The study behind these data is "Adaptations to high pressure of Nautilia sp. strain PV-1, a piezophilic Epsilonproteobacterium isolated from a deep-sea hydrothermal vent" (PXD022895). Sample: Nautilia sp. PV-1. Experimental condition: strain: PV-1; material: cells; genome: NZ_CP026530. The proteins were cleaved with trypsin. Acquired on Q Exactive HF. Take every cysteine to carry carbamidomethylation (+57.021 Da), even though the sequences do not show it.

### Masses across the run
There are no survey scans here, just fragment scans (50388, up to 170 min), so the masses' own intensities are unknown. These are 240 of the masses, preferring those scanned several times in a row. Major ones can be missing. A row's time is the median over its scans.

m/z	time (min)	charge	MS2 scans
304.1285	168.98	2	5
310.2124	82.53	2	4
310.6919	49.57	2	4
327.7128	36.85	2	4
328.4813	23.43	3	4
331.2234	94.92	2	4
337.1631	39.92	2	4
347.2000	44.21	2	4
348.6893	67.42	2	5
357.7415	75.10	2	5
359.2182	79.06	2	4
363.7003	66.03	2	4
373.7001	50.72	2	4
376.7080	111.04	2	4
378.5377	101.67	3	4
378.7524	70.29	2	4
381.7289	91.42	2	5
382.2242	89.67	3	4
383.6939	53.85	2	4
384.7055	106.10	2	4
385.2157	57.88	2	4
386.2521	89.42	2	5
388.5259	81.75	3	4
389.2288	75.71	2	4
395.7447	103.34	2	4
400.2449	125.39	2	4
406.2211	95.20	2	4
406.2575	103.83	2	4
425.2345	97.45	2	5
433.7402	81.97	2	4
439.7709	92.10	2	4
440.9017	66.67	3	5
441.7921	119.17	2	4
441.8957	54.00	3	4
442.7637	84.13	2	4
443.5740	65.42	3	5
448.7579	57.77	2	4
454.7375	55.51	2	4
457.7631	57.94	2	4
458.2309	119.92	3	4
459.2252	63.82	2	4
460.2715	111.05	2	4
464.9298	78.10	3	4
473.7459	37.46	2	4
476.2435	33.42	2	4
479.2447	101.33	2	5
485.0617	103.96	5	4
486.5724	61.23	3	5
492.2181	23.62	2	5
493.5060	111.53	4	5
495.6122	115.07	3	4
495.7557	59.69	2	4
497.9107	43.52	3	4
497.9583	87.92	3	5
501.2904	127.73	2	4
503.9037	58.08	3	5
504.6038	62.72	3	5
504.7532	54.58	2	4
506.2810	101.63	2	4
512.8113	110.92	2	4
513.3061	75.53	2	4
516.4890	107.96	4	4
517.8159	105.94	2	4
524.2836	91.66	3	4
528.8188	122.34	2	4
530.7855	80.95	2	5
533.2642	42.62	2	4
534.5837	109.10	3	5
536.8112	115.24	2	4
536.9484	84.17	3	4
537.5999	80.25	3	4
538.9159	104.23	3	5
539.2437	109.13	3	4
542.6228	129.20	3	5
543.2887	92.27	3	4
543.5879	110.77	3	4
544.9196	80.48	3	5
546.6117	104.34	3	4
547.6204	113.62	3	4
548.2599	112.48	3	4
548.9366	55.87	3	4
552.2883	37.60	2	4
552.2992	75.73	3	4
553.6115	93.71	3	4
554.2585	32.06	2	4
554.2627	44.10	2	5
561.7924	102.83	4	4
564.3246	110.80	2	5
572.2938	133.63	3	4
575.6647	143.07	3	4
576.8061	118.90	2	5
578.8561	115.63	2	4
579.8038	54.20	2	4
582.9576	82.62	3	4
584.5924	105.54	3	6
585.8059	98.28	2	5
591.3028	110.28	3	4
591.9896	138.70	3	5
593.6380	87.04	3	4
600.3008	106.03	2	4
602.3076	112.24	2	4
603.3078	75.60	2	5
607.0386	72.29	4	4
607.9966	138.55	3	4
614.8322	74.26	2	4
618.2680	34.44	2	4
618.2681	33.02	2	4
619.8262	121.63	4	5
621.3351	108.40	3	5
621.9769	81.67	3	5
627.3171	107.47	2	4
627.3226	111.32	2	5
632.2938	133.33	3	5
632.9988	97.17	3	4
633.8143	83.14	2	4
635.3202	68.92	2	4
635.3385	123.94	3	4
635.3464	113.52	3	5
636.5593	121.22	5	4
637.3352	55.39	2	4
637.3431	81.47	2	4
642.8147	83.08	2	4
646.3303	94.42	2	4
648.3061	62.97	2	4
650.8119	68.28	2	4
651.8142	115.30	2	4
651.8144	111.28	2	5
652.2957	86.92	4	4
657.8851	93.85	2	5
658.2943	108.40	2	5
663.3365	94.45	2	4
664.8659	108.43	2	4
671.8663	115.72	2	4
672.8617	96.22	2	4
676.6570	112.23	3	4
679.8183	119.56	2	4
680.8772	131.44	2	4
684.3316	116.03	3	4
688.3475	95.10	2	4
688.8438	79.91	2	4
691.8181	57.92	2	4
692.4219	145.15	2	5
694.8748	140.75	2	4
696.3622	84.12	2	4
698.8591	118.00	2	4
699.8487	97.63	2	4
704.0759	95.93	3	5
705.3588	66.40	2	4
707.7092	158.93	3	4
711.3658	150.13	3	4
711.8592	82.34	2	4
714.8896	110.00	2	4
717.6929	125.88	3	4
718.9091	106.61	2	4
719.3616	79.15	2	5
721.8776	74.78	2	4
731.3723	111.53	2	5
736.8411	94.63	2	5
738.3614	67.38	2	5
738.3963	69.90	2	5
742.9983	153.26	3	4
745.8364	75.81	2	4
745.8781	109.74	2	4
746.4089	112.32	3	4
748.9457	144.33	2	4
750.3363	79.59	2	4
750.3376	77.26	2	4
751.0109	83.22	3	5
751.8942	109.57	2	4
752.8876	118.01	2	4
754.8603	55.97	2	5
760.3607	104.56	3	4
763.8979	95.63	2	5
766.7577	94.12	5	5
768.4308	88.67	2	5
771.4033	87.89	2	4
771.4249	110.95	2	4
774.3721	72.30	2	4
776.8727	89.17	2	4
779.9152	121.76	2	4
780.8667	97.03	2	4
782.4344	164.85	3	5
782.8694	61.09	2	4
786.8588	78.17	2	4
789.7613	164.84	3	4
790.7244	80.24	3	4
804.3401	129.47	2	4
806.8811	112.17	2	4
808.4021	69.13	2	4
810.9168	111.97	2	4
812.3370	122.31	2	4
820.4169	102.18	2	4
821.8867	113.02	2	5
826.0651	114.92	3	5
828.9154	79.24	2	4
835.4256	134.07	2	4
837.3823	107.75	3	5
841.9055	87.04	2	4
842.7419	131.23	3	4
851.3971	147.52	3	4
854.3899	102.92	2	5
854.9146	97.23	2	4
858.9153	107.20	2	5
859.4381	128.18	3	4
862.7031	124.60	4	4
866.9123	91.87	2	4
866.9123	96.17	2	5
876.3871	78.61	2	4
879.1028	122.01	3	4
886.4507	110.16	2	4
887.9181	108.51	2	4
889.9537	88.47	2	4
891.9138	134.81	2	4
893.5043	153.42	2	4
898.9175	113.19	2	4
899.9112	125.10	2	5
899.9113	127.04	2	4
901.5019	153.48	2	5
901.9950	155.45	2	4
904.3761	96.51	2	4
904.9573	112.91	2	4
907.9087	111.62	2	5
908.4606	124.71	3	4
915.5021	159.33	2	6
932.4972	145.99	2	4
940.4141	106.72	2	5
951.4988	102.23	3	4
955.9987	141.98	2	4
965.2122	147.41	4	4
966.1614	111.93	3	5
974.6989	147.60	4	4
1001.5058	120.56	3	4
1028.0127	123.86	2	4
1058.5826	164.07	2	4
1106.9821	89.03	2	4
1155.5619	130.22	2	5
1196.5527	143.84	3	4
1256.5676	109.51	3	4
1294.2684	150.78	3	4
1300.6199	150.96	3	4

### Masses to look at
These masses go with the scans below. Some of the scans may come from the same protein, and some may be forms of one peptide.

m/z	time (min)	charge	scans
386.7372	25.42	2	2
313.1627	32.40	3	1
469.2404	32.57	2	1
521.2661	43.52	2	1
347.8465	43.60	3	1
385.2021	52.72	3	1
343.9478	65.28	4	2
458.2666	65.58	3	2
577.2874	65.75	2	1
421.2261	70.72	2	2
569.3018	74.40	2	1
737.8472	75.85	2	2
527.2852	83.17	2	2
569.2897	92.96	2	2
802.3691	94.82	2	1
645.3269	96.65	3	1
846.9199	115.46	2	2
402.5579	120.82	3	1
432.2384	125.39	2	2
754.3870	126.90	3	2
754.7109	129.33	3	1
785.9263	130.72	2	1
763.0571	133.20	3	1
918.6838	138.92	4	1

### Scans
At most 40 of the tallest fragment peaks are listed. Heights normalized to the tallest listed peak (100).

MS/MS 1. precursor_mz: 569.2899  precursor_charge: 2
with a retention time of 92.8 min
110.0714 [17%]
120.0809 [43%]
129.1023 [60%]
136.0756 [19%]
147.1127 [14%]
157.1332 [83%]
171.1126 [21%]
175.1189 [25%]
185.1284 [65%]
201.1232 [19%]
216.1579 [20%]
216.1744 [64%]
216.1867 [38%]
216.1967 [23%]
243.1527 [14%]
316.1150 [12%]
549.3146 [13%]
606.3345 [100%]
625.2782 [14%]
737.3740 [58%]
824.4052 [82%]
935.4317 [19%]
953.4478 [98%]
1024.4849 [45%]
Fragment assignments: 175.12 y1 | 549.31 y5 | 606.33 y6 | 737.37 y7 | 824.41 y8 | 953.45 y9 | 1024.48 y10 | 185.13 b2 | 935.43 y9-18 | 157.13 a2 | 171.11 internal GI | 120.08 F immonium
Match: LAESMGGIGFR (confidence 99%)
Source protein: Acetolactate synthase (ilvB, B9L9A4, Nautilia profundicola)

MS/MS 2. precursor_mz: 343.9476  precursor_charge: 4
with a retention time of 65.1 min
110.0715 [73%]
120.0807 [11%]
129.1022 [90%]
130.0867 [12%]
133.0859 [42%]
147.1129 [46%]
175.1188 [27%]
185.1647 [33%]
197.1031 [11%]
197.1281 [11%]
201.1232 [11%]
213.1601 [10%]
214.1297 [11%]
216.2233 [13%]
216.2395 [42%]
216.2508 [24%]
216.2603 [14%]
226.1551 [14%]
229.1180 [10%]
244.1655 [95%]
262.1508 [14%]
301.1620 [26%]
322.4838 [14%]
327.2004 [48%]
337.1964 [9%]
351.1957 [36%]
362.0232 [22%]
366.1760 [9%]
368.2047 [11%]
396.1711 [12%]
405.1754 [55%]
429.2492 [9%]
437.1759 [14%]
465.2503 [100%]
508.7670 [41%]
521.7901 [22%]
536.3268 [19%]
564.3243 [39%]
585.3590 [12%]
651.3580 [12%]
Fragment assignments: 147.11 y1 | 244.17 y2 | 585.36 y5 | 429.25 y12(3+) | 301.16 b3 | 651.36 b7 | 508.77 b10(2+) | 129.10 y1-18 | 130.09 y1-17 | 226.16 y2-18 | 366.18 internal HID | 368.20 internal GRPG | 110.07 H immonium
Match: SGRPGPVHIDIPK (confidence 99%)
Source protein: Acetolactate synthase (ilvB, B9L9A4, Nautilia profundicola)

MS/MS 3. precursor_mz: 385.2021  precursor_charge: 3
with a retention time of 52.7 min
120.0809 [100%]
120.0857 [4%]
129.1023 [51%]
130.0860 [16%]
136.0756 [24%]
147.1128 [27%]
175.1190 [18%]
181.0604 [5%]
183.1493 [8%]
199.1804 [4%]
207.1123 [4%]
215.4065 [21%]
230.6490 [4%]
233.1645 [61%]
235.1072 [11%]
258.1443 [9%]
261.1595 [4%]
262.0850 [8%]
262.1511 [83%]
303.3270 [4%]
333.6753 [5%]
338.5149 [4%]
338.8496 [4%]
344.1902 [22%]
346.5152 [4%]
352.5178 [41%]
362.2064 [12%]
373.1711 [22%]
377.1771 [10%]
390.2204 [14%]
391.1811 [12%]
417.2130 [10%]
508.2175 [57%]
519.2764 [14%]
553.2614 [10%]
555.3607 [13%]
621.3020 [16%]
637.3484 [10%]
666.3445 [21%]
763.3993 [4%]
Fragment assignments: 147.11 y1 | 391.18 y3 | 519.28 y4 | 666.34 y5 | 333.68 y5(2+) | 390.22 y6(2+) | 262.09 b2 | 129.10 y1-18 | 130.09 y1-17 | 373.17 y3-18 | 120.08 F immonium
Match: NM[Oxidation]LIFKEDK (confidence 98%)
Source protein: Acetolactate synthase (ilvB, B9L9A4, Nautilia profundicola)

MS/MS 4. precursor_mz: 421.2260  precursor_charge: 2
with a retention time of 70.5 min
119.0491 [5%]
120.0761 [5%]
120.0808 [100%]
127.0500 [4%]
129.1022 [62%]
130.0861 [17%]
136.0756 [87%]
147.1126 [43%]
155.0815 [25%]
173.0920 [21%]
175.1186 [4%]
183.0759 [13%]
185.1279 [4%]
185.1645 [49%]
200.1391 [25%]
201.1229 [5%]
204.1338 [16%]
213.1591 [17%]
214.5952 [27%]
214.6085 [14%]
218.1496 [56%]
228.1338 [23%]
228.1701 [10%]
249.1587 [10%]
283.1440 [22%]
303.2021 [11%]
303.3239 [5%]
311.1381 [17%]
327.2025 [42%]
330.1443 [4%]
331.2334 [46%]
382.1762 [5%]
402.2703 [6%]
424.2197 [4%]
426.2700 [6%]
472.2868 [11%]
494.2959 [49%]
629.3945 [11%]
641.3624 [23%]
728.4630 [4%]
Fragment assignments: 147.11 y1 | 218.15 y2 | 331.23 y3 | 494.30 y4 | 641.36 y5 | 129.10 y1-18 | 130.09 y1-17 | 200.14 y2-18 | 201.12 y2-17 | 183.08 b2-18 | 330.14 b3-18 | 173.09 a2 | 185.13 internal LA | 283.14 internal FY-28 | 311.14 internal FY | 382.18 internal AFY | 424.22 internal FYL | 120.08 F immonium | 136.08 Y immonium
Match: EAFYLAK (confidence 95%)
Source protein: Acetolactate synthase (ilvB, B9L9A4, Nautilia profundicola)

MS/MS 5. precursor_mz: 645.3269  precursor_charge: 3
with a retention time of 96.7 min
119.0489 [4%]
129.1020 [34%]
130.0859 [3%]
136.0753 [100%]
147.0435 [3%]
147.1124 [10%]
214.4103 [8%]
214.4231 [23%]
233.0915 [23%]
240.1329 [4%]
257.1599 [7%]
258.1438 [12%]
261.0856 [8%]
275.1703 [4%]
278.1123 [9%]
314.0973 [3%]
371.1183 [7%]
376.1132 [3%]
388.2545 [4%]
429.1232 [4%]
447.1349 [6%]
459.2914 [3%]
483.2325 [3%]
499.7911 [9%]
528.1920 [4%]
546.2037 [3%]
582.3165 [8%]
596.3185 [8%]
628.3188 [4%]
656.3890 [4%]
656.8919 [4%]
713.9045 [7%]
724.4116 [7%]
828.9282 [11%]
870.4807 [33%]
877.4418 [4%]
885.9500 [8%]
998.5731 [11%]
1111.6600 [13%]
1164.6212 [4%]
Fragment assignments: 147.11 y1 | 275.17 y2 | 388.25 y3 | 459.29 y4 | 870.48 y7 | 998.57 y8 | 499.79 y8(2+) | 1111.66 y9 | 656.39 y11(2+) | 713.90 y12(2+) | 828.93 y14(2+) | 885.95 y15(2+) | 278.11 b2 | 129.10 y1-18 | 130.09 y1-17 | 257.16 y2-18 | 258.14 y2-17 | 877.44 y15-17(2+) | 261.09 b2-17 | 376.11 b3-17 | 447.13 internal DDDT | 483.23 internal PQWA | 596.32 internal PQWAI | 136.08 Y immonium | 656.89 y11(2+) iso1
Match: YNDDDTVIKPQWAIQK (confidence 99%)
Source protein: Acetolactate synthase (ilvB, B9L9A4, Nautilia profundicola)

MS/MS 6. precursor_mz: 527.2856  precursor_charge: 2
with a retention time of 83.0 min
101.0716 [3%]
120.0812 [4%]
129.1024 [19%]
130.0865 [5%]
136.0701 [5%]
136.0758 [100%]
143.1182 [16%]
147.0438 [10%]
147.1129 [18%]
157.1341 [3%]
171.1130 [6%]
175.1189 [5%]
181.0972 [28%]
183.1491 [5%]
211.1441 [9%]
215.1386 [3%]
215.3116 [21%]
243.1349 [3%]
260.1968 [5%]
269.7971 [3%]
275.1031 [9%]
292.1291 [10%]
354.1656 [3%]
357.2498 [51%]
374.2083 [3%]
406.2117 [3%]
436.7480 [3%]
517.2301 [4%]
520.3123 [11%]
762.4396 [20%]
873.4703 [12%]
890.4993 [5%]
Fragment assignments: 147.11 y1 | 260.20 y2 | 357.25 y3 | 520.31 y4 | 762.44 y6 | 890.50 y7 | 292.13 b2 | 129.10 y1-18 | 130.09 y1-17 | 873.47 y7-17 | 436.75 y7-18(2+) | 275.10 b2-17 | 517.23 b4-17 | 183.15 internal PL-28 | 211.14 internal PL | 215.14 internal EL-28 | 243.13 internal EL | 374.21 internal LYP | 101.07 Q immonium | 136.08 Y immonium
Match: YQELYPLK (confidence 99%)
Source protein: Acetolactate synthase (ilvB, B9L9A4, Nautilia profundicola)

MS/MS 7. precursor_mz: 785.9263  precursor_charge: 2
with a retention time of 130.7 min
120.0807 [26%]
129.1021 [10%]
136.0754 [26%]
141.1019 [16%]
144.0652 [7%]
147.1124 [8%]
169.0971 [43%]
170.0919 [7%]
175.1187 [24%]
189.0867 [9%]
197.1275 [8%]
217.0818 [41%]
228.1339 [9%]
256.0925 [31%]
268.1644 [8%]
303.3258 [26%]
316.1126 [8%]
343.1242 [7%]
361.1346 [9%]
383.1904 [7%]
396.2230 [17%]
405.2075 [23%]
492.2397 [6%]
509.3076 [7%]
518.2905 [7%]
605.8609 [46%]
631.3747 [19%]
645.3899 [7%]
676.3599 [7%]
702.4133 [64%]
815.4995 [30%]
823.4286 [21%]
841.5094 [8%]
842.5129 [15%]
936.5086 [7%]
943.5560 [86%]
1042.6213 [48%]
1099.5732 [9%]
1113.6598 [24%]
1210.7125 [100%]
Fragment assignments: 175.12 y1 | 405.21 y3 | 518.29 y4 | 631.37 y5 | 702.41 y6 | 815.50 y7 | 943.56 y8 | 1042.62 y9 | 1113.66 y10 | 1210.71 y11 | 605.86 y11(2+) | 217.08 b2 | 361.13 b4 | 256.09 b3-18 | 343.12 b4-18 | 189.09 a2 | 141.10 internal PA-28 | 169.10 internal PA | 228.13 internal VQ | 268.16 internal PAV | 396.22 internal PAVQ | 509.31 internal PAVQI
Match: DTGSPAVQIALLTER (confidence 99%)
Source protein: Small ribosomal subunit protein uS15 (rpsO, B9L9H9, Nautilia profundicola)

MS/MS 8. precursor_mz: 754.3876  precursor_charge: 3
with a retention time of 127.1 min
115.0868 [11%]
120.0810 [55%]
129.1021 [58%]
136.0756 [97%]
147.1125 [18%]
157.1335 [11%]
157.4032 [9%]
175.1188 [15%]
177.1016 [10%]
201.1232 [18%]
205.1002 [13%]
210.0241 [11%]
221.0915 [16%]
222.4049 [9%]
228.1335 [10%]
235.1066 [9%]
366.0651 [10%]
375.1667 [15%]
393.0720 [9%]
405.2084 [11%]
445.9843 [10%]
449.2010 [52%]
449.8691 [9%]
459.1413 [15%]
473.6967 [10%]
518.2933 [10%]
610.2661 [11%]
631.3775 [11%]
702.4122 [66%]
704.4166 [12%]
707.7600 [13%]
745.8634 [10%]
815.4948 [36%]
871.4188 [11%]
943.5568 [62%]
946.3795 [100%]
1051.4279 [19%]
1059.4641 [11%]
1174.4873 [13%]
Relative to scan 7, the neutral mass is about 690.30 Da heavier. The peaks in common include scan 7's y1, y3, y4, y5, y6, y7 and y8. Shifted by that mass: that scan's b4 to 1051.43 (b10 here).
Fragment assignments: 175.12 y1 | 405.21 y3 | 518.29 y4 | 631.38 y5 | 702.41 y6 | 815.49 y7 | 943.56 y8 | 205.10 b2 | 1051.43 b10 | 610.27 b12(2+) | 946.38 b9-18 | 473.70 b9-18(2+) | 177.10 a2 | 228.13 internal VQ | 120.08 F immonium
Match: FGNDEKDTGSPAVQIALLTER (confidence 99%)
Source protein: Small ribosomal subunit protein uS15 (rpsO, B9L9H9, Nautilia profundicola)

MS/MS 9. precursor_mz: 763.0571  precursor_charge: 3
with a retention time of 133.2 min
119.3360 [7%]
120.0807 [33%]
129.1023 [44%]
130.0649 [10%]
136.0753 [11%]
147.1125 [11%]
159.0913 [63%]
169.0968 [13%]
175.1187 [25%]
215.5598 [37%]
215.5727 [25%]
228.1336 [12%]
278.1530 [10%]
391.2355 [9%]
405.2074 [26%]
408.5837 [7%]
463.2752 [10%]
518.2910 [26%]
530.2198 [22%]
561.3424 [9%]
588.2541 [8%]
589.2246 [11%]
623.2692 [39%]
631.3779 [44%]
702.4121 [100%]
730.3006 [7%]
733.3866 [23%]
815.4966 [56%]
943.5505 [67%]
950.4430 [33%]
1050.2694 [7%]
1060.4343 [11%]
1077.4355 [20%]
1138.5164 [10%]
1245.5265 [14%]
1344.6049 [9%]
Relative to scan 8, this peptide measures about 26.01 Da heavier. Recurring here: that scan's y1, y3, y4, y5, y6, y7 and y8. Moved by the same mass, divided by the ion's charge: that scan's b10 to 1077.44, b12(2+) to 623.27.
Fragment assignments: 175.12 y1 | 405.21 y3 | 518.29 y4 | 631.38 y5 | 702.41 y6 | 815.50 y7 | 943.55 y8 | 589.22 b5 | 1077.44 b10 | 1245.53 b12 | 623.27 b12(2+) | 1344.60 b13 | 463.28 y8-18(2+) | 1060.43 b10-17 | 530.22 b10-18(2+) | 169.10 internal PA | 228.13 internal VQ | 120.08 F immonium
Match: [Delta:H(2)C(2)]-FGNDEKDTGSPAVQIALLTER (confidence 60%); none of these (confidence 40%)
Source protein: Small ribosomal subunit protein uS15 (rpsO, B9L9H9, Nautilia profundicola), if the peptide is right

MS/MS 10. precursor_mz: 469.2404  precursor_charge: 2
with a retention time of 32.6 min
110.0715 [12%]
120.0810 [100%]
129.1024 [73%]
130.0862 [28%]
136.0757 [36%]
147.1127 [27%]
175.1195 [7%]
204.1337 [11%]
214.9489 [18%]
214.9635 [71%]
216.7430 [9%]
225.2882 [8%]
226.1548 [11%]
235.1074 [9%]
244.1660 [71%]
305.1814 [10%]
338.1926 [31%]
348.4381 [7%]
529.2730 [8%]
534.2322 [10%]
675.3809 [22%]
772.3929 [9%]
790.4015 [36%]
Fragment assignments: 147.11 y1 | 204.13 y2 | 305.18 y3 | 675.38 y6 | 338.19 y6(2+) | 790.40 y7 | 534.23 b4 | 129.10 y1-18 | 130.09 y1-17 | 772.39 y7-18 | 235.11 a2 | 120.08 F immonium
Match: FDDRVTGK (confidence 99%)
Source protein: Acetolactate synthase (ilvB, B9L9A4, Nautilia profundicola)

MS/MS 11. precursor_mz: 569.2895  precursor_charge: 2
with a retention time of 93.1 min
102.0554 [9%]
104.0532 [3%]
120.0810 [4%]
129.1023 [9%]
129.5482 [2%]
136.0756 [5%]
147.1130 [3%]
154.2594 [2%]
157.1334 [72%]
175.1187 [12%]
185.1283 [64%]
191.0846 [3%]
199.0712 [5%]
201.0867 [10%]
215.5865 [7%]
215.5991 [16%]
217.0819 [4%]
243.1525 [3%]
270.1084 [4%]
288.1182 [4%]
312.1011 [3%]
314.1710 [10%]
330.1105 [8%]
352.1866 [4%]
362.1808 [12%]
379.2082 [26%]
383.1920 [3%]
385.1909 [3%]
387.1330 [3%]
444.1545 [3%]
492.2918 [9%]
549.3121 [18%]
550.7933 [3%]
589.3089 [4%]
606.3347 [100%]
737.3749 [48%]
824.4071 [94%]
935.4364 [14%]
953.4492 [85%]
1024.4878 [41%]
Same precursor as scan 1 and at about the same time. Shared peaks include that scan's b2, y1, y5, y6, y7, y8, y9 and y10.
Fragment assignments: 175.12 y1 | 379.21 y3 | 492.29 y4 | 549.31 y5 | 606.33 y6 | 737.37 y7 | 824.41 y8 | 953.45 y9 | 1024.49 y10 | 185.13 b2 | 314.17 b3 | 362.18 y3-17 | 589.31 y6-17 | 935.44 y9-18 | 383.19 b4-18 | 157.13 a2 | 199.07 internal ES-18 | 201.09 internal AE | 217.08 internal ES | 270.11 internal AES-18 | 288.12 internal AES | 102.06 E immonium | 104.05 M immonium | 120.08 F immonium
Match: LAESMGGIGFR (confidence 99%)
Source protein: Acetolactate synthase (ilvB, B9L9A4, Nautilia profundicola)

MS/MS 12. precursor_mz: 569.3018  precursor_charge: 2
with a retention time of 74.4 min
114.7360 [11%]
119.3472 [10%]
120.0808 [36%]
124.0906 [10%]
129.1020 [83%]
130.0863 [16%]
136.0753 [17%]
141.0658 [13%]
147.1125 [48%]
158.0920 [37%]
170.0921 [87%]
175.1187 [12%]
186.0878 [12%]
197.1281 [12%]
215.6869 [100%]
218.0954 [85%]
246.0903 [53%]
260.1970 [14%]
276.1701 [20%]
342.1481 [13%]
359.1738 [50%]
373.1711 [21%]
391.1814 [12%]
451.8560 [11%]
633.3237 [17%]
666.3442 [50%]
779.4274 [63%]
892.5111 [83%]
Relative to scan 3, this peptide measures about 16.00 Da lighter. Recurring here: that scan's y1, y3 and y5. Shifted by that mass: that scan's b2 to 246.09.
Fragment assignments: 147.11 y1 | 391.18 y3 | 666.34 y5 | 779.43 y6 | 892.51 y7 | 246.09 b2 | 359.17 b3 | 129.10 y1-18 | 130.09 y1-17 | 373.17 y3-18 | 342.15 b3-17 | 218.10 a2 | 276.17 internal FK | 120.08 F immonium
Match: NMLIFKEDK (confidence 95%)
Source protein: Acetolactate synthase (ilvB, B9L9A4, Nautilia profundicola)

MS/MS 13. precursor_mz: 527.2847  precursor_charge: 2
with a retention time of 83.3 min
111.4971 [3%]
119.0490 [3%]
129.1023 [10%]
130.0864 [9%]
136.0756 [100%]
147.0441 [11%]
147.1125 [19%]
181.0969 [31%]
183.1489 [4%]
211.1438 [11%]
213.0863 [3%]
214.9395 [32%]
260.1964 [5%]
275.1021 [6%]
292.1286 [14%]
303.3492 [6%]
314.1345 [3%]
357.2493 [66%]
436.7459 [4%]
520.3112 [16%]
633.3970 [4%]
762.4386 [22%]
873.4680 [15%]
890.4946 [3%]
Same precursor as scan 6 and at about the same time. Shared peaks include that scan's b2, y1, y2, y3, y4, y6 and y7.
Fragment assignments: 147.11 y1 | 260.20 y2 | 357.25 y3 | 520.31 y4 | 633.40 y5 | 762.44 y6 | 890.49 y7 | 292.13 b2 | 129.10 y1-18 | 130.09 y1-17 | 873.47 y7-17 | 436.75 y7-18(2+) | 275.10 b2-17 | 183.15 internal PL-28 | 211.14 internal PL | 136.08 Y immonium
Match: YQELYPLK (confidence 99%)
Source protein: Acetolactate synthase (ilvB, B9L9A4, Nautilia profundicola)

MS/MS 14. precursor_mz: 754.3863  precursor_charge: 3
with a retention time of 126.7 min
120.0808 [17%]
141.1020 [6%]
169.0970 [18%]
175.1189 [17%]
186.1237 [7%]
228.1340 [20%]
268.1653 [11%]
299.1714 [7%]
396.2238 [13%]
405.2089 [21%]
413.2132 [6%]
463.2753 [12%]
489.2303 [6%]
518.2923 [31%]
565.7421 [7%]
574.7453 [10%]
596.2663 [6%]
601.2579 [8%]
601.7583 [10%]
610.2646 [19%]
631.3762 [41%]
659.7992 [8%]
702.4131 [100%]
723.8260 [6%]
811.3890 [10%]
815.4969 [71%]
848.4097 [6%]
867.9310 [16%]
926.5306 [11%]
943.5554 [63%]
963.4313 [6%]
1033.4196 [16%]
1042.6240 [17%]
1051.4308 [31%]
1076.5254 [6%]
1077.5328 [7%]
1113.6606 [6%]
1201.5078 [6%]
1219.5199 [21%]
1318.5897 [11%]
Same precursor as scan 8 and at about the same time. The peaks in common include that scan's b12(2+), y1, y3, y4, y5, y6, y7 and y8.
Fragment assignments: 175.12 y1 | 405.21 y3 | 518.29 y4 | 631.38 y5 | 702.41 y6 | 815.50 y7 | 943.56 y8 | 1042.62 y9 | 1113.66 y10 | 1051.43 b10 | 574.75 b11(2+) | 1219.52 b12 | 610.26 b12(2+) | 1318.59 b13 | 659.80 b13(2+) | 723.83 b14(2+) | 926.53 y8-17 | 463.28 y8-18(2+) | 1033.42 b10-18 | 565.74 b11-18(2+) | 1201.51 b12-18 | 601.26 b12-18(2+) | 141.10 internal PA-28 | 169.10 internal PA | 228.13 internal VQ | 268.17 internal PAV | 299.17 internal AVQ | 396.22 internal PAVQ | 120.08 F immonium | 601.76 b12-18(2+) iso1
Match: FGNDEKDTGSPAVQIALLTER (confidence 99%)
Source protein: Small ribosomal subunit protein uS15 (rpsO, B9L9H9, Nautilia profundicola)

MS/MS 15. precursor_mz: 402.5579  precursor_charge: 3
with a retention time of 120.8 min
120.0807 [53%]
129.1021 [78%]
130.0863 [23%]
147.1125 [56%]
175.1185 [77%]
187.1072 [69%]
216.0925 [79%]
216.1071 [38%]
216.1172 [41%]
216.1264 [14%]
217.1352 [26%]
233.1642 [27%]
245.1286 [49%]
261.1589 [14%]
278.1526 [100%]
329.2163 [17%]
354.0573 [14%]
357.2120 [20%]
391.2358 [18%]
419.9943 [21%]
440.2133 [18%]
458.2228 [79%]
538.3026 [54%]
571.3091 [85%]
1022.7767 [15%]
Fragment assignments: 147.11 y1 | 278.15 y2 | 391.24 y3 | 538.30 y4 | 458.22 b4 | 571.31 b5 | 129.10 y1-18 | 130.09 y1-17 | 440.21 b4-18 | 187.11 a2 | 233.16 internal FI-28 | 245.13 internal PF | 261.16 internal FI | 357.21 internal KDL | 120.08 F immonium
Match: DVKDLPFIMK (confidence 98%)
Source protein: Acetolactate synthase (ilvB, B9L9A4, Nautilia profundicola)

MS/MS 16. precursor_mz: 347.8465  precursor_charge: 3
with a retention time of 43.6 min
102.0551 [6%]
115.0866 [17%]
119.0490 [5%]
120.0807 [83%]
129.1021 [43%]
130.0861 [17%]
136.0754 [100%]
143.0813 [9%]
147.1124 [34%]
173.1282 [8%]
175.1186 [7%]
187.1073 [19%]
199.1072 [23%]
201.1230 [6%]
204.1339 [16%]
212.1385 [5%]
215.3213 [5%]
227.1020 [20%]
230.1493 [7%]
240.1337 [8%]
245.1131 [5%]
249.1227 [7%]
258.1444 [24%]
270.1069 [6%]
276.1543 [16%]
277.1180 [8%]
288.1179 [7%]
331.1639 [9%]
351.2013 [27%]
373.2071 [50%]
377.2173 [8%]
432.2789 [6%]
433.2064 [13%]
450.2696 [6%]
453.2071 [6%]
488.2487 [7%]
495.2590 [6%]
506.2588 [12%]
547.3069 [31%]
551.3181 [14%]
Fragment assignments: 147.11 y1 | 276.15 y2 | 373.21 y3 | 187.11 y3(2+) | 230.15 b2 | 377.22 b3 | 506.26 b4 | 129.10 y1-18 | 130.09 y1-17 | 258.14 y2-18 | 212.14 b2-18 | 488.25 b4-18 | 199.11 internal PE-28 | 227.10 internal PE | 249.12 internal FE-28 | 277.12 internal FE | 102.06 E immonium | 120.08 F immonium | 136.08 Y immonium
Match: TKFEYPEK (confidence 99%)
Source protein: Acetolactate synthase (ilvB, B9L9A4, Nautilia profundicola)

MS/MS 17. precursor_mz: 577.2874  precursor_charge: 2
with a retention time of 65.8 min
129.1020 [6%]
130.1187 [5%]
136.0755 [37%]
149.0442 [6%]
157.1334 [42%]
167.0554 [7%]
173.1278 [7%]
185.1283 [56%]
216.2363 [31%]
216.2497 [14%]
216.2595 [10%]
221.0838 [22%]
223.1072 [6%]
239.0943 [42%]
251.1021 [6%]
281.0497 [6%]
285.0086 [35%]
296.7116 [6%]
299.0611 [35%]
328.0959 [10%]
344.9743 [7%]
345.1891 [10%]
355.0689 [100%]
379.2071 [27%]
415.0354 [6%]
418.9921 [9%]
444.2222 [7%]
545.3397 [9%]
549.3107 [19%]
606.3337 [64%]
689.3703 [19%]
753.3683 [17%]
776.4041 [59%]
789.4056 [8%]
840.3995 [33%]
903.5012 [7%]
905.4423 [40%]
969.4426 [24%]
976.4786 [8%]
Relative to scan 1, the neutral mass is about 16.00 Da heavier. Recurring here: scan 1's b2, y5 and y6. Shifted by that mass: that scan's y7 to 753.37, y8 to 840.40, y9 to 969.44.
Fragment assignments: 379.21 y3 | 549.31 y5 | 606.33 y6 | 753.37 y7 | 840.40 y8 | 969.44 y9 | 185.13 b2 | 689.37 y7-64 | 776.40 y8-64 | 905.44 y9-64 | 976.48 y10-64 | 157.13 a2
Match: LAESM[Oxidation]GGIGFR (confidence 99%)
Source protein: Acetolactate synthase (ilvB, B9L9A4, Nautilia profundicola)

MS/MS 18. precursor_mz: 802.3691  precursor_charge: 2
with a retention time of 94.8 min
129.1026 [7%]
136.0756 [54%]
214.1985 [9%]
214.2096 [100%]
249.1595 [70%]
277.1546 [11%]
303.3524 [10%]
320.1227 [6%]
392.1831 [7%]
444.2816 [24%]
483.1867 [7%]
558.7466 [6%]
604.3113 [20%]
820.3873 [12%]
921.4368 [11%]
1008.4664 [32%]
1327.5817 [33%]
Fragment assignments: 444.28 y4 | 604.31 y5 | 820.39 y7 | 921.44 y8 | 1008.47 y9 | 1327.58 y12 | 277.15 b2 | 392.18 b3 | 129.10 y1-18 | 249.16 a2 | 320.12 internal DGF | 136.08 Y immonium
Match: YIDGFSTTDCPLSK (confidence 99%)
Source protein: Methylenetetrahydrofolate reductase (NAMH_0708, B9L912, Nautilia profundicola)

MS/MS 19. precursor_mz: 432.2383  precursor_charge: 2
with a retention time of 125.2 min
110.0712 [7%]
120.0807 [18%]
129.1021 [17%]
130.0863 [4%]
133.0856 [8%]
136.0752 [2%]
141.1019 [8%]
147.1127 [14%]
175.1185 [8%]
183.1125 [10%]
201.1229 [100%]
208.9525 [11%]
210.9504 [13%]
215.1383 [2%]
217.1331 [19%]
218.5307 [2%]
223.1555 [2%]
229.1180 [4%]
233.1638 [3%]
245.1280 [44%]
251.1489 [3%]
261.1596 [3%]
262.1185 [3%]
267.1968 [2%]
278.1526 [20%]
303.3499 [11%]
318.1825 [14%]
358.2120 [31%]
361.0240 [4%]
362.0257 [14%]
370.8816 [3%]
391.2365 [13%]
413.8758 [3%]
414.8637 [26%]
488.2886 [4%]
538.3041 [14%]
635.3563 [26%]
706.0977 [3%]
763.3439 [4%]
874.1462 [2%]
Relative to scan 15, this peptide measures about 342.19 Da lighter. Recurring here: that scan's y1, y2, y3 and y4. Shifted by that mass: scan 15's b5 to 229.12 (b2 here).
Fragment assignments: 147.11 y1 | 278.15 y2 | 391.24 y3 | 538.30 y4 | 635.36 y5 | 318.18 y5(2+) | 229.12 b2 | 129.10 y1-18 | 130.09 y1-17 | 201.12 a2 | 217.13 internal PF-28 | 233.16 internal FI-28 | 245.13 internal PF | 261.16 internal FI | 358.21 internal LPF | 120.08 F immonium
Match: DLPFIMK (confidence 85%); none of these (confidence 15%)
Source protein: Acetolactate synthase (ilvB, B9L9A4, Nautilia profundicola)

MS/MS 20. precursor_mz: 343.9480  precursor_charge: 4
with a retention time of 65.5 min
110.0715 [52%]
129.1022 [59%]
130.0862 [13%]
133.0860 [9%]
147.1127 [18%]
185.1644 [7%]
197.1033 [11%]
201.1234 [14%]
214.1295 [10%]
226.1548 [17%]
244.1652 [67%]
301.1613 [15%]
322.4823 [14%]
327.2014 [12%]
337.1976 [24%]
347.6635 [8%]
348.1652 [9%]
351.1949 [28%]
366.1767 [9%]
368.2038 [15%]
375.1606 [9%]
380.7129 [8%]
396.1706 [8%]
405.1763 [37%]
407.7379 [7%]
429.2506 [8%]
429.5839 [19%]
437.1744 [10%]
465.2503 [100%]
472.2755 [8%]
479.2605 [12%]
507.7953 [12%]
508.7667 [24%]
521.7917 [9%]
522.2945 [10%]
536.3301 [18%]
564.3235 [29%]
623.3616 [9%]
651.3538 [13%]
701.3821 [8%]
Same precursor as scan 2 and at about the same time. Shared peaks include that scan's b3, b7, b10(2+), y1, y2 and y12(3+).
Fragment assignments: 147.11 y1 | 244.17 y2 | 472.28 y4 | 429.25 y12(3+) | 301.16 b3 | 651.35 b7 | 508.77 b10(2+) | 129.10 y1-18 | 130.09 y1-17 | 226.15 y2-18 | 623.36 a7 | 366.18 internal HID | 368.20 internal GRPG | 479.26 internal HIDI | 110.07 H immonium
Match: SGRPGPVHIDIPK (confidence 99%)
Source protein: Acetolactate synthase (ilvB, B9L9A4, Nautilia profundicola)

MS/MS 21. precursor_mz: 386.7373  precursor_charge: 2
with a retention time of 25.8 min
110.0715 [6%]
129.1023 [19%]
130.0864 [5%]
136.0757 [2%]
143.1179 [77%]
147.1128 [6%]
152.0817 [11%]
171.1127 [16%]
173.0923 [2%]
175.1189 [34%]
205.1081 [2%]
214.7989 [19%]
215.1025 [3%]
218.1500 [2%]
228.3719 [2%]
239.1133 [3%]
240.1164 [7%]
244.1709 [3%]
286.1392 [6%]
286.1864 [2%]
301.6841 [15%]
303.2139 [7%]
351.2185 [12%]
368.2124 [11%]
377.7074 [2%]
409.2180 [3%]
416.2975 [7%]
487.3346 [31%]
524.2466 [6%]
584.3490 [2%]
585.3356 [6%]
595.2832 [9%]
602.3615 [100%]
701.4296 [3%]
Fragment assignments: 175.12 y1 | 303.21 y2 | 416.30 y3 | 487.33 y4 | 244.17 y4(2+) | 602.36 y5 | 301.68 y5(2+) | 701.43 y6 | 351.22 y6(2+) | 171.11 b2 | 286.14 b3 | 286.19 y2-17 | 584.35 y5-18 | 585.34 y5-17 | 143.12 a2 | 215.10 internal VD
Match: AVDAIKR (confidence 99%)
Source protein: Acetolactate synthase (ilvB, B9L9A4, Nautilia profundicola)

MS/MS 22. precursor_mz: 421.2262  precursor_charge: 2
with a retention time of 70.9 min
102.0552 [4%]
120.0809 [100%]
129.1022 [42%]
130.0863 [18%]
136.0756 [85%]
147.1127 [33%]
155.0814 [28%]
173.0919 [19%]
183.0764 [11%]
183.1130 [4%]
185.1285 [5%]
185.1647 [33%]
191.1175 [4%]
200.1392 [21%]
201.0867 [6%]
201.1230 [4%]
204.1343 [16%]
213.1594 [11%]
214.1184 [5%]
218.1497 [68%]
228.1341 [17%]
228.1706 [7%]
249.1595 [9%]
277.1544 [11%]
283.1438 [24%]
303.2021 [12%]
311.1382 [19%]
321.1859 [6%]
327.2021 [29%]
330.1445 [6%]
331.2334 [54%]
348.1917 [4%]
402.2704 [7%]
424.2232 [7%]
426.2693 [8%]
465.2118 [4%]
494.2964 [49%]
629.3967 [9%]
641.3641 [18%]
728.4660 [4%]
Same precursor as scan 4 and at about the same time. The peaks in common include that scan's y1, y2, y3, y4 and y5.
Fragment assignments: 147.11 y1 | 218.15 y2 | 331.23 y3 | 494.30 y4 | 641.36 y5 | 321.19 y5(2+) | 201.09 b2 | 129.10 y1-18 | 130.09 y1-17 | 200.14 y2-18 | 201.12 y2-17 | 348.19 y6-17(2+) | 183.08 b2-18 | 330.14 b3-18 | 102.06 a1 | 173.09 a2 | 185.13 internal LA | 249.16 internal YL-28 | 277.15 internal YL | 283.14 internal FY-28 | 311.14 internal FY | 424.22 internal FYL | 120.08 F immonium | 136.08 Y immonium
Match: EAFYLAK (confidence 90%)
Source protein: Acetolactate synthase (ilvB, B9L9A4, Nautilia profundicola)

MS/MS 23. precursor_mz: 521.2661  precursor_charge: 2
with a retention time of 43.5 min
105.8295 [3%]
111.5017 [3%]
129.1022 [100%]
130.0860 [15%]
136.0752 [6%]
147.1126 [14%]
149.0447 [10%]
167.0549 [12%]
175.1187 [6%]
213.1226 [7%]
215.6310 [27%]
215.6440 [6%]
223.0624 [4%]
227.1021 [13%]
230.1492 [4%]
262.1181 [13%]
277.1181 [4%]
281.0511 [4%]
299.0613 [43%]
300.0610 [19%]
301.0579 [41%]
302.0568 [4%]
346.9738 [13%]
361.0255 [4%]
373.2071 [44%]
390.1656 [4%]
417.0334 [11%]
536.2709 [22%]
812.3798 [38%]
Same neutral mass as scan 16, in a different charge state and at about the same time. The peaks in common include scan 16's b2, y1 and y3.
Fragment assignments: 147.11 y1 | 373.21 y3 | 536.27 y4 | 812.38 y6 | 230.15 b2 | 129.10 y1-18 | 130.09 y1-17 | 213.12 b2-17 | 390.17 internal EYP | 136.08 Y immonium
Match: TKFEYPEK (confidence 95%)
Source protein: Acetolactate synthase (ilvB, B9L9A4, Nautilia profundicola)

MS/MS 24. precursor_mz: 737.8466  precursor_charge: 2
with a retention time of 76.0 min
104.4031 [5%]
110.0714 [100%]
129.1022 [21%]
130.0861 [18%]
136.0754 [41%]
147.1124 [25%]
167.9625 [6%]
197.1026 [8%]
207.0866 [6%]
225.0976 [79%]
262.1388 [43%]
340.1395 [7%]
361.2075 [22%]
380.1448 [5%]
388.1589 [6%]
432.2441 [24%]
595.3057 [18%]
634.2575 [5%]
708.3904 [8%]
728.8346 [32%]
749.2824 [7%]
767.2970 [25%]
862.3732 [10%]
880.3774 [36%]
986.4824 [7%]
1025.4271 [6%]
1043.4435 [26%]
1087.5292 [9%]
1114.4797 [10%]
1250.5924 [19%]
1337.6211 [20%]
Fragment assignments: none
Match: no confident match

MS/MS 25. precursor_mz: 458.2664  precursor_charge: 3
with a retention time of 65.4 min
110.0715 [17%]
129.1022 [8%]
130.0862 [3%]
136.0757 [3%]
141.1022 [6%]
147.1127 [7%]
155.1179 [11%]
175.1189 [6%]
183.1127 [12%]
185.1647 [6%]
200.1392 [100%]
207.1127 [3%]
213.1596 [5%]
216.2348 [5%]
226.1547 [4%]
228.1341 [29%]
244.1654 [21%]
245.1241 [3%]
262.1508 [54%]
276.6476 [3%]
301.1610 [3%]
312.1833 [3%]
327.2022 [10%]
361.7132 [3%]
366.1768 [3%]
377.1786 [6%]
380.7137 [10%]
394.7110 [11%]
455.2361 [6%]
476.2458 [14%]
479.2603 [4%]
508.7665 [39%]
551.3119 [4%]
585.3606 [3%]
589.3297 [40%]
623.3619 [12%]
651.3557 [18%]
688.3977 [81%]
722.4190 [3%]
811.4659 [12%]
The same neutral mass as scan 20, in a different charge state and at about the same time. Recurring here: that scan's b3, b7, b10(2+), y1 and y2.
Fragment assignments: 147.11 y1 | 244.17 y2 | 585.36 y5 | 722.42 y6 | 361.71 y6(2+) | 301.16 b3 | 455.24 b5 | 276.65 b6(2+) | 651.36 b7 | 394.71 b8(2+) | 508.77 b10(2+) | 129.10 y1-18 | 130.09 y1-17 | 226.15 y2-18 | 623.36 a7 | 366.18 internal HID | 479.26 internal HIDI | 110.07 H immonium
Match: SGRPGPVHIDIPK (confidence 90%)
Source protein: Acetolactate synthase (ilvB, B9L9A4, Nautilia profundicola)

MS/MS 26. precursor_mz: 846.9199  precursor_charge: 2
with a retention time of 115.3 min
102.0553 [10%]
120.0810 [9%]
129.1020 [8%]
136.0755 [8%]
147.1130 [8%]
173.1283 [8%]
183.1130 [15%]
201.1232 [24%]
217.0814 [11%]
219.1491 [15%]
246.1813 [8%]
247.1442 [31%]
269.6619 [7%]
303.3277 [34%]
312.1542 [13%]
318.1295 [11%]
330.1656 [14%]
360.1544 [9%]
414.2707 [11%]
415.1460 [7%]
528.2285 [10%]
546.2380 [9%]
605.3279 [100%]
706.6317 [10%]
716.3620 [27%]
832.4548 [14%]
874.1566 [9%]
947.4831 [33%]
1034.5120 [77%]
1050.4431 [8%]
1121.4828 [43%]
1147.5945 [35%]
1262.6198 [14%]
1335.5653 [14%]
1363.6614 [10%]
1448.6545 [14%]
Fragment assignments: 147.11 y1 | 246.18 y2 | 605.33 y5 | 832.45 y7 | 947.48 y8 | 1034.51 y9 | 1147.59 y10 | 1262.62 y11 | 1363.66 y12 | 201.12 b2 | 330.17 b3 | 546.24 b5 | 129.10 y1-18 | 716.36 y6-17 | 183.11 b2-18 | 312.15 b3-18 | 528.23 b5-18 | 173.13 a2 | 217.08 internal SE | 219.15 internal FV-28 | 247.14 internal FV | 318.13 internal SET | 360.15 internal PDF | 102.06 E immonium | 120.08 F immonium
Match: LSETDLSDVQPDFVK (confidence 99%)
Source protein: Acetolactate synthase (ilvB, B9L9A4, Nautilia profundicola)

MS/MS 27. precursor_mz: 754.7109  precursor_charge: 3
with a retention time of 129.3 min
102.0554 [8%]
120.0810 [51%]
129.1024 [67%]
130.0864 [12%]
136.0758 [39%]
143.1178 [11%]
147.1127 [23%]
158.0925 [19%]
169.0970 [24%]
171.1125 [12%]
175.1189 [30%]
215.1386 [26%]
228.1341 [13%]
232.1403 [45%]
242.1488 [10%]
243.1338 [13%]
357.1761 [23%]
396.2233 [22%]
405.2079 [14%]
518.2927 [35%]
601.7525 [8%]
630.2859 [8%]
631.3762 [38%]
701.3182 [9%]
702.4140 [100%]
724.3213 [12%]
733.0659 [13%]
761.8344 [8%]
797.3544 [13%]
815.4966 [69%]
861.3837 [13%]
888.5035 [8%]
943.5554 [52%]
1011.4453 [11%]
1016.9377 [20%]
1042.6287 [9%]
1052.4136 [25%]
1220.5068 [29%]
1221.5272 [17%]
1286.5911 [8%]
Against scan 8, the neutral mass is about 0.97 Da heavier. Shared peaks include scan 8's y1, y3, y4, y5, y6, y7 and y8. Moved by the same mass: that scan's b10 to 1052.41.
Fragment assignments: 175.12 y1 | 405.21 y3 | 518.29 y4 | 631.38 y5 | 702.41 y6 | 815.50 y7 | 943.56 y8 | 1042.63 y9 | 1052.41 b10 | 1220.51 b12 | 724.32 b14(2+) | 158.09 y1-17 | 601.75 b12-18(2+) | 143.12 internal AV-28 | 169.10 internal PA | 171.11 internal AV | 215.14 internal LT | 228.13 internal VQ | 242.15 internal QI | 396.22 internal PAVQ | 102.06 E immonium | 120.08 F immonium
Match: FGN[Deamidated]DEKDTGSPAVQIALLTER (confidence 75%); none of these (confidence 25%)
Source protein: Small ribosomal subunit protein uS15 (rpsO, B9L9H9, Nautilia profundicola), if the peptide is right

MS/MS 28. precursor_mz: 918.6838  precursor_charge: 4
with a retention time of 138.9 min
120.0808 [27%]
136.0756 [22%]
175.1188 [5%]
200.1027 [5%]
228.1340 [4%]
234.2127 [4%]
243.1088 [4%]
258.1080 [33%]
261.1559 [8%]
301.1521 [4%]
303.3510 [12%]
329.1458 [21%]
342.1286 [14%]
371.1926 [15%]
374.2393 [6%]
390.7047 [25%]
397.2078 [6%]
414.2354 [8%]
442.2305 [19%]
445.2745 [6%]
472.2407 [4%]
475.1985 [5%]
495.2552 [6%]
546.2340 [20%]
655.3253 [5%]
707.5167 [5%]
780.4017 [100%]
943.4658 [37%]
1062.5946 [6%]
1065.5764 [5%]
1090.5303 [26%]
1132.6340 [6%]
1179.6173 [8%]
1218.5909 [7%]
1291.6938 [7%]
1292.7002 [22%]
Fragment assignments: 175.12 y1 | 780.40 y6 | 390.70 y6(2+) | 943.47 y7 | 1090.53 y8 | 1218.59 y9 | 472.24 b5 | 200.10 internal AQ | 301.15 internal TAQ | 342.13 internal PED | 371.19 internal GEIA | 120.08 F immonium | 136.08 Y immonium
Match: TGEIAPEDAVISTDVGQHQM[Oxidation]WTAQFYPFTYPR (confidence 60%); none of these (confidence 40%)
Source protein: Acetolactate synthase (ilvB, B9L9A4, Nautilia profundicola), if the peptide is right

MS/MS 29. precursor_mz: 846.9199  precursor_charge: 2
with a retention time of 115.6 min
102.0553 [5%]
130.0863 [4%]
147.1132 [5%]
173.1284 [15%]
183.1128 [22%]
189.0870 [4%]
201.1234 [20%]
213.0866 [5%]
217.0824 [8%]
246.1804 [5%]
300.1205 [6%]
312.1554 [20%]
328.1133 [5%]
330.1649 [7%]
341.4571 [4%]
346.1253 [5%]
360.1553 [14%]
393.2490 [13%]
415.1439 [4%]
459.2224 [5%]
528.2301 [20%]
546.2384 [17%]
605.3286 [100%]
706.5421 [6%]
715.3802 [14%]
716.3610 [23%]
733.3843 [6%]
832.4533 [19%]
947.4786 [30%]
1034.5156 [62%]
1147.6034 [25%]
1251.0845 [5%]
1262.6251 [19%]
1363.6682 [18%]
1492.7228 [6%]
The same precursor as scan 26 and at about the same time. Shared peaks include scan 26's y2, y5, y7, y8, y9, y10, y11 and y12.
Fragment assignments: 147.11 y1 | 246.18 y2 | 393.25 y3 | 605.33 y5 | 733.38 y6 | 832.45 y7 | 947.48 y8 | 1034.52 y9 | 1147.60 y10 | 1262.63 y11 | 1363.67 y12 | 1492.72 y13 | 201.12 b2 | 330.16 b3 | 546.24 b5 | 130.09 y1-17 | 715.38 y6-18 | 716.36 y6-17 | 183.11 b2-18 | 312.16 b3-18 | 528.23 b5-18 | 173.13 a2 | 189.09 internal SE-28 | 213.09 internal PD | 217.08 internal SE | 328.11 internal ETD-18 | 346.13 internal ETD | 360.16 internal PDF | 459.22 internal PDFV | 102.06 E immonium
Match: LSETDLSDVQPDFVK (confidence 99%)
Source protein: Acetolactate synthase (ilvB, B9L9A4, Nautilia profundicola)

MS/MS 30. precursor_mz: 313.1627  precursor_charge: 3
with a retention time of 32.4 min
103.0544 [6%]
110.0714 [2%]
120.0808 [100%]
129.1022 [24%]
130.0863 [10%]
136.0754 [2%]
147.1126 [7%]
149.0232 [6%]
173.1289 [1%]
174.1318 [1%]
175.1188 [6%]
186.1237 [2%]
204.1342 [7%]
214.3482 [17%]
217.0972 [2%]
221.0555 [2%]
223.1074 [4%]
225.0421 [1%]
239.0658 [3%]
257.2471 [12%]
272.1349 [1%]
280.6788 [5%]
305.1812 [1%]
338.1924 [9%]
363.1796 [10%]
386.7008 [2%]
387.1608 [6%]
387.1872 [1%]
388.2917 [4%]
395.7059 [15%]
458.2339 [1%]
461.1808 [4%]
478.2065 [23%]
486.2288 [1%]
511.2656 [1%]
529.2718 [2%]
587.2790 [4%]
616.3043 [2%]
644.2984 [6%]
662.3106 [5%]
The same neutral mass as scan 10, in a different charge state and at about the same time. Recurring here: that scan's y1, y2, y3 and y6(2+).
Fragment assignments: 147.11 y1 | 204.13 y2 | 305.18 y3 | 280.68 y5(2+) | 338.19 y6(2+) | 395.71 y7(2+) | 129.10 y1-18 | 130.09 y1-17 | 186.12 y2-18 | 386.70 y7-18(2+) | 272.13 internal DR | 387.16 internal DDR | 486.23 internal DDRV | 120.08 F immonium
Match: FDDRVTGK (confidence 99%)
Source protein: Acetolactate synthase (ilvB, B9L9A4, Nautilia profundicola)

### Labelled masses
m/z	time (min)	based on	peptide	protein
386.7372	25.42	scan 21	AVDAIKR	ilvB
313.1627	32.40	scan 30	FDDRVTGK	ilvB
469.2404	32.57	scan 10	FDDRVTGK	ilvB
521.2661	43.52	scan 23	TKFEYPEK	ilvB
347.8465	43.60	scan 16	TKFEYPEK	ilvB
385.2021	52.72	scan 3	NM[Oxidation]LIFKEDK	ilvB
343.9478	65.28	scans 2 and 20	SGRPGPVHIDIPK	ilvB
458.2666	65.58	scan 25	SGRPGPVHIDIPK	ilvB
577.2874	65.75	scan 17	LAESM[Oxidation]GGIGFR	ilvB
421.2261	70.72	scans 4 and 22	EAFYLAK	ilvB
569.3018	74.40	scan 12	NMLIFKEDK	ilvB
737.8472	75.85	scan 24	unknown	-
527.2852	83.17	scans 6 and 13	YQELYPLK	ilvB
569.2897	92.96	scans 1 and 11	LAESMGGIGFR	ilvB
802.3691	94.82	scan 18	YIDGFSTTDCPLSK	Methylenetetrahydrofolate reductase (B9L912)
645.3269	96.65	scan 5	YNDDDTVIKPQWAIQK	ilvB
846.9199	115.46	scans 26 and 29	LSETDLSDVQPDFVK	ilvB
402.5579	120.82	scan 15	DVKDLPFIMK	ilvB
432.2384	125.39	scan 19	DLPFIMK	ilvB
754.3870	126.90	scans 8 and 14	FGNDEKDTGSPAVQIALLTER	rpsO
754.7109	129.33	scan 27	FGN[Deamidated]DEKDTGSPAVQIALLTER (uncertain)	rpsO, if the peptide is right
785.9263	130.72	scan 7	DTGSPAVQIALLTER	rpsO
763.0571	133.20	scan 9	[Delta:H(2)C(2)]-FGNDEKDTGSPAVQIALLTER (uncertain)	rpsO, if the peptide is right
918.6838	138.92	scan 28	TGEIAPEDAVISTDVGQHQM[Oxidation]WTAQFYPFTYPR (uncertain)	ilvB, if the peptide is right

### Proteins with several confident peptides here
- Scans 1, 2, 3, 4, 5, 6, 10, 11, 12, 13, 15, 16, 17, 19, 20, 21, 22, 23, 25, 26, 29 and 30: 12 peptides of Acetolactate synthase (ilvB, B9L9A4, Nautilia profundicola). These scans cover residues 133-162, 169-176, 196-202, 280-287, 351-374, 487-512 and 557-565 of its 565 residues. Scan 28 may belong here too.
- Scans 7, 8 and 14: 2 peptides of Small ribosomal subunit protein uS15 (rpsO, B9L9H9, Nautilia profundicola). These scans cover residues 15-35 of its 91 residues. Scans 9 and 27 may belong here too.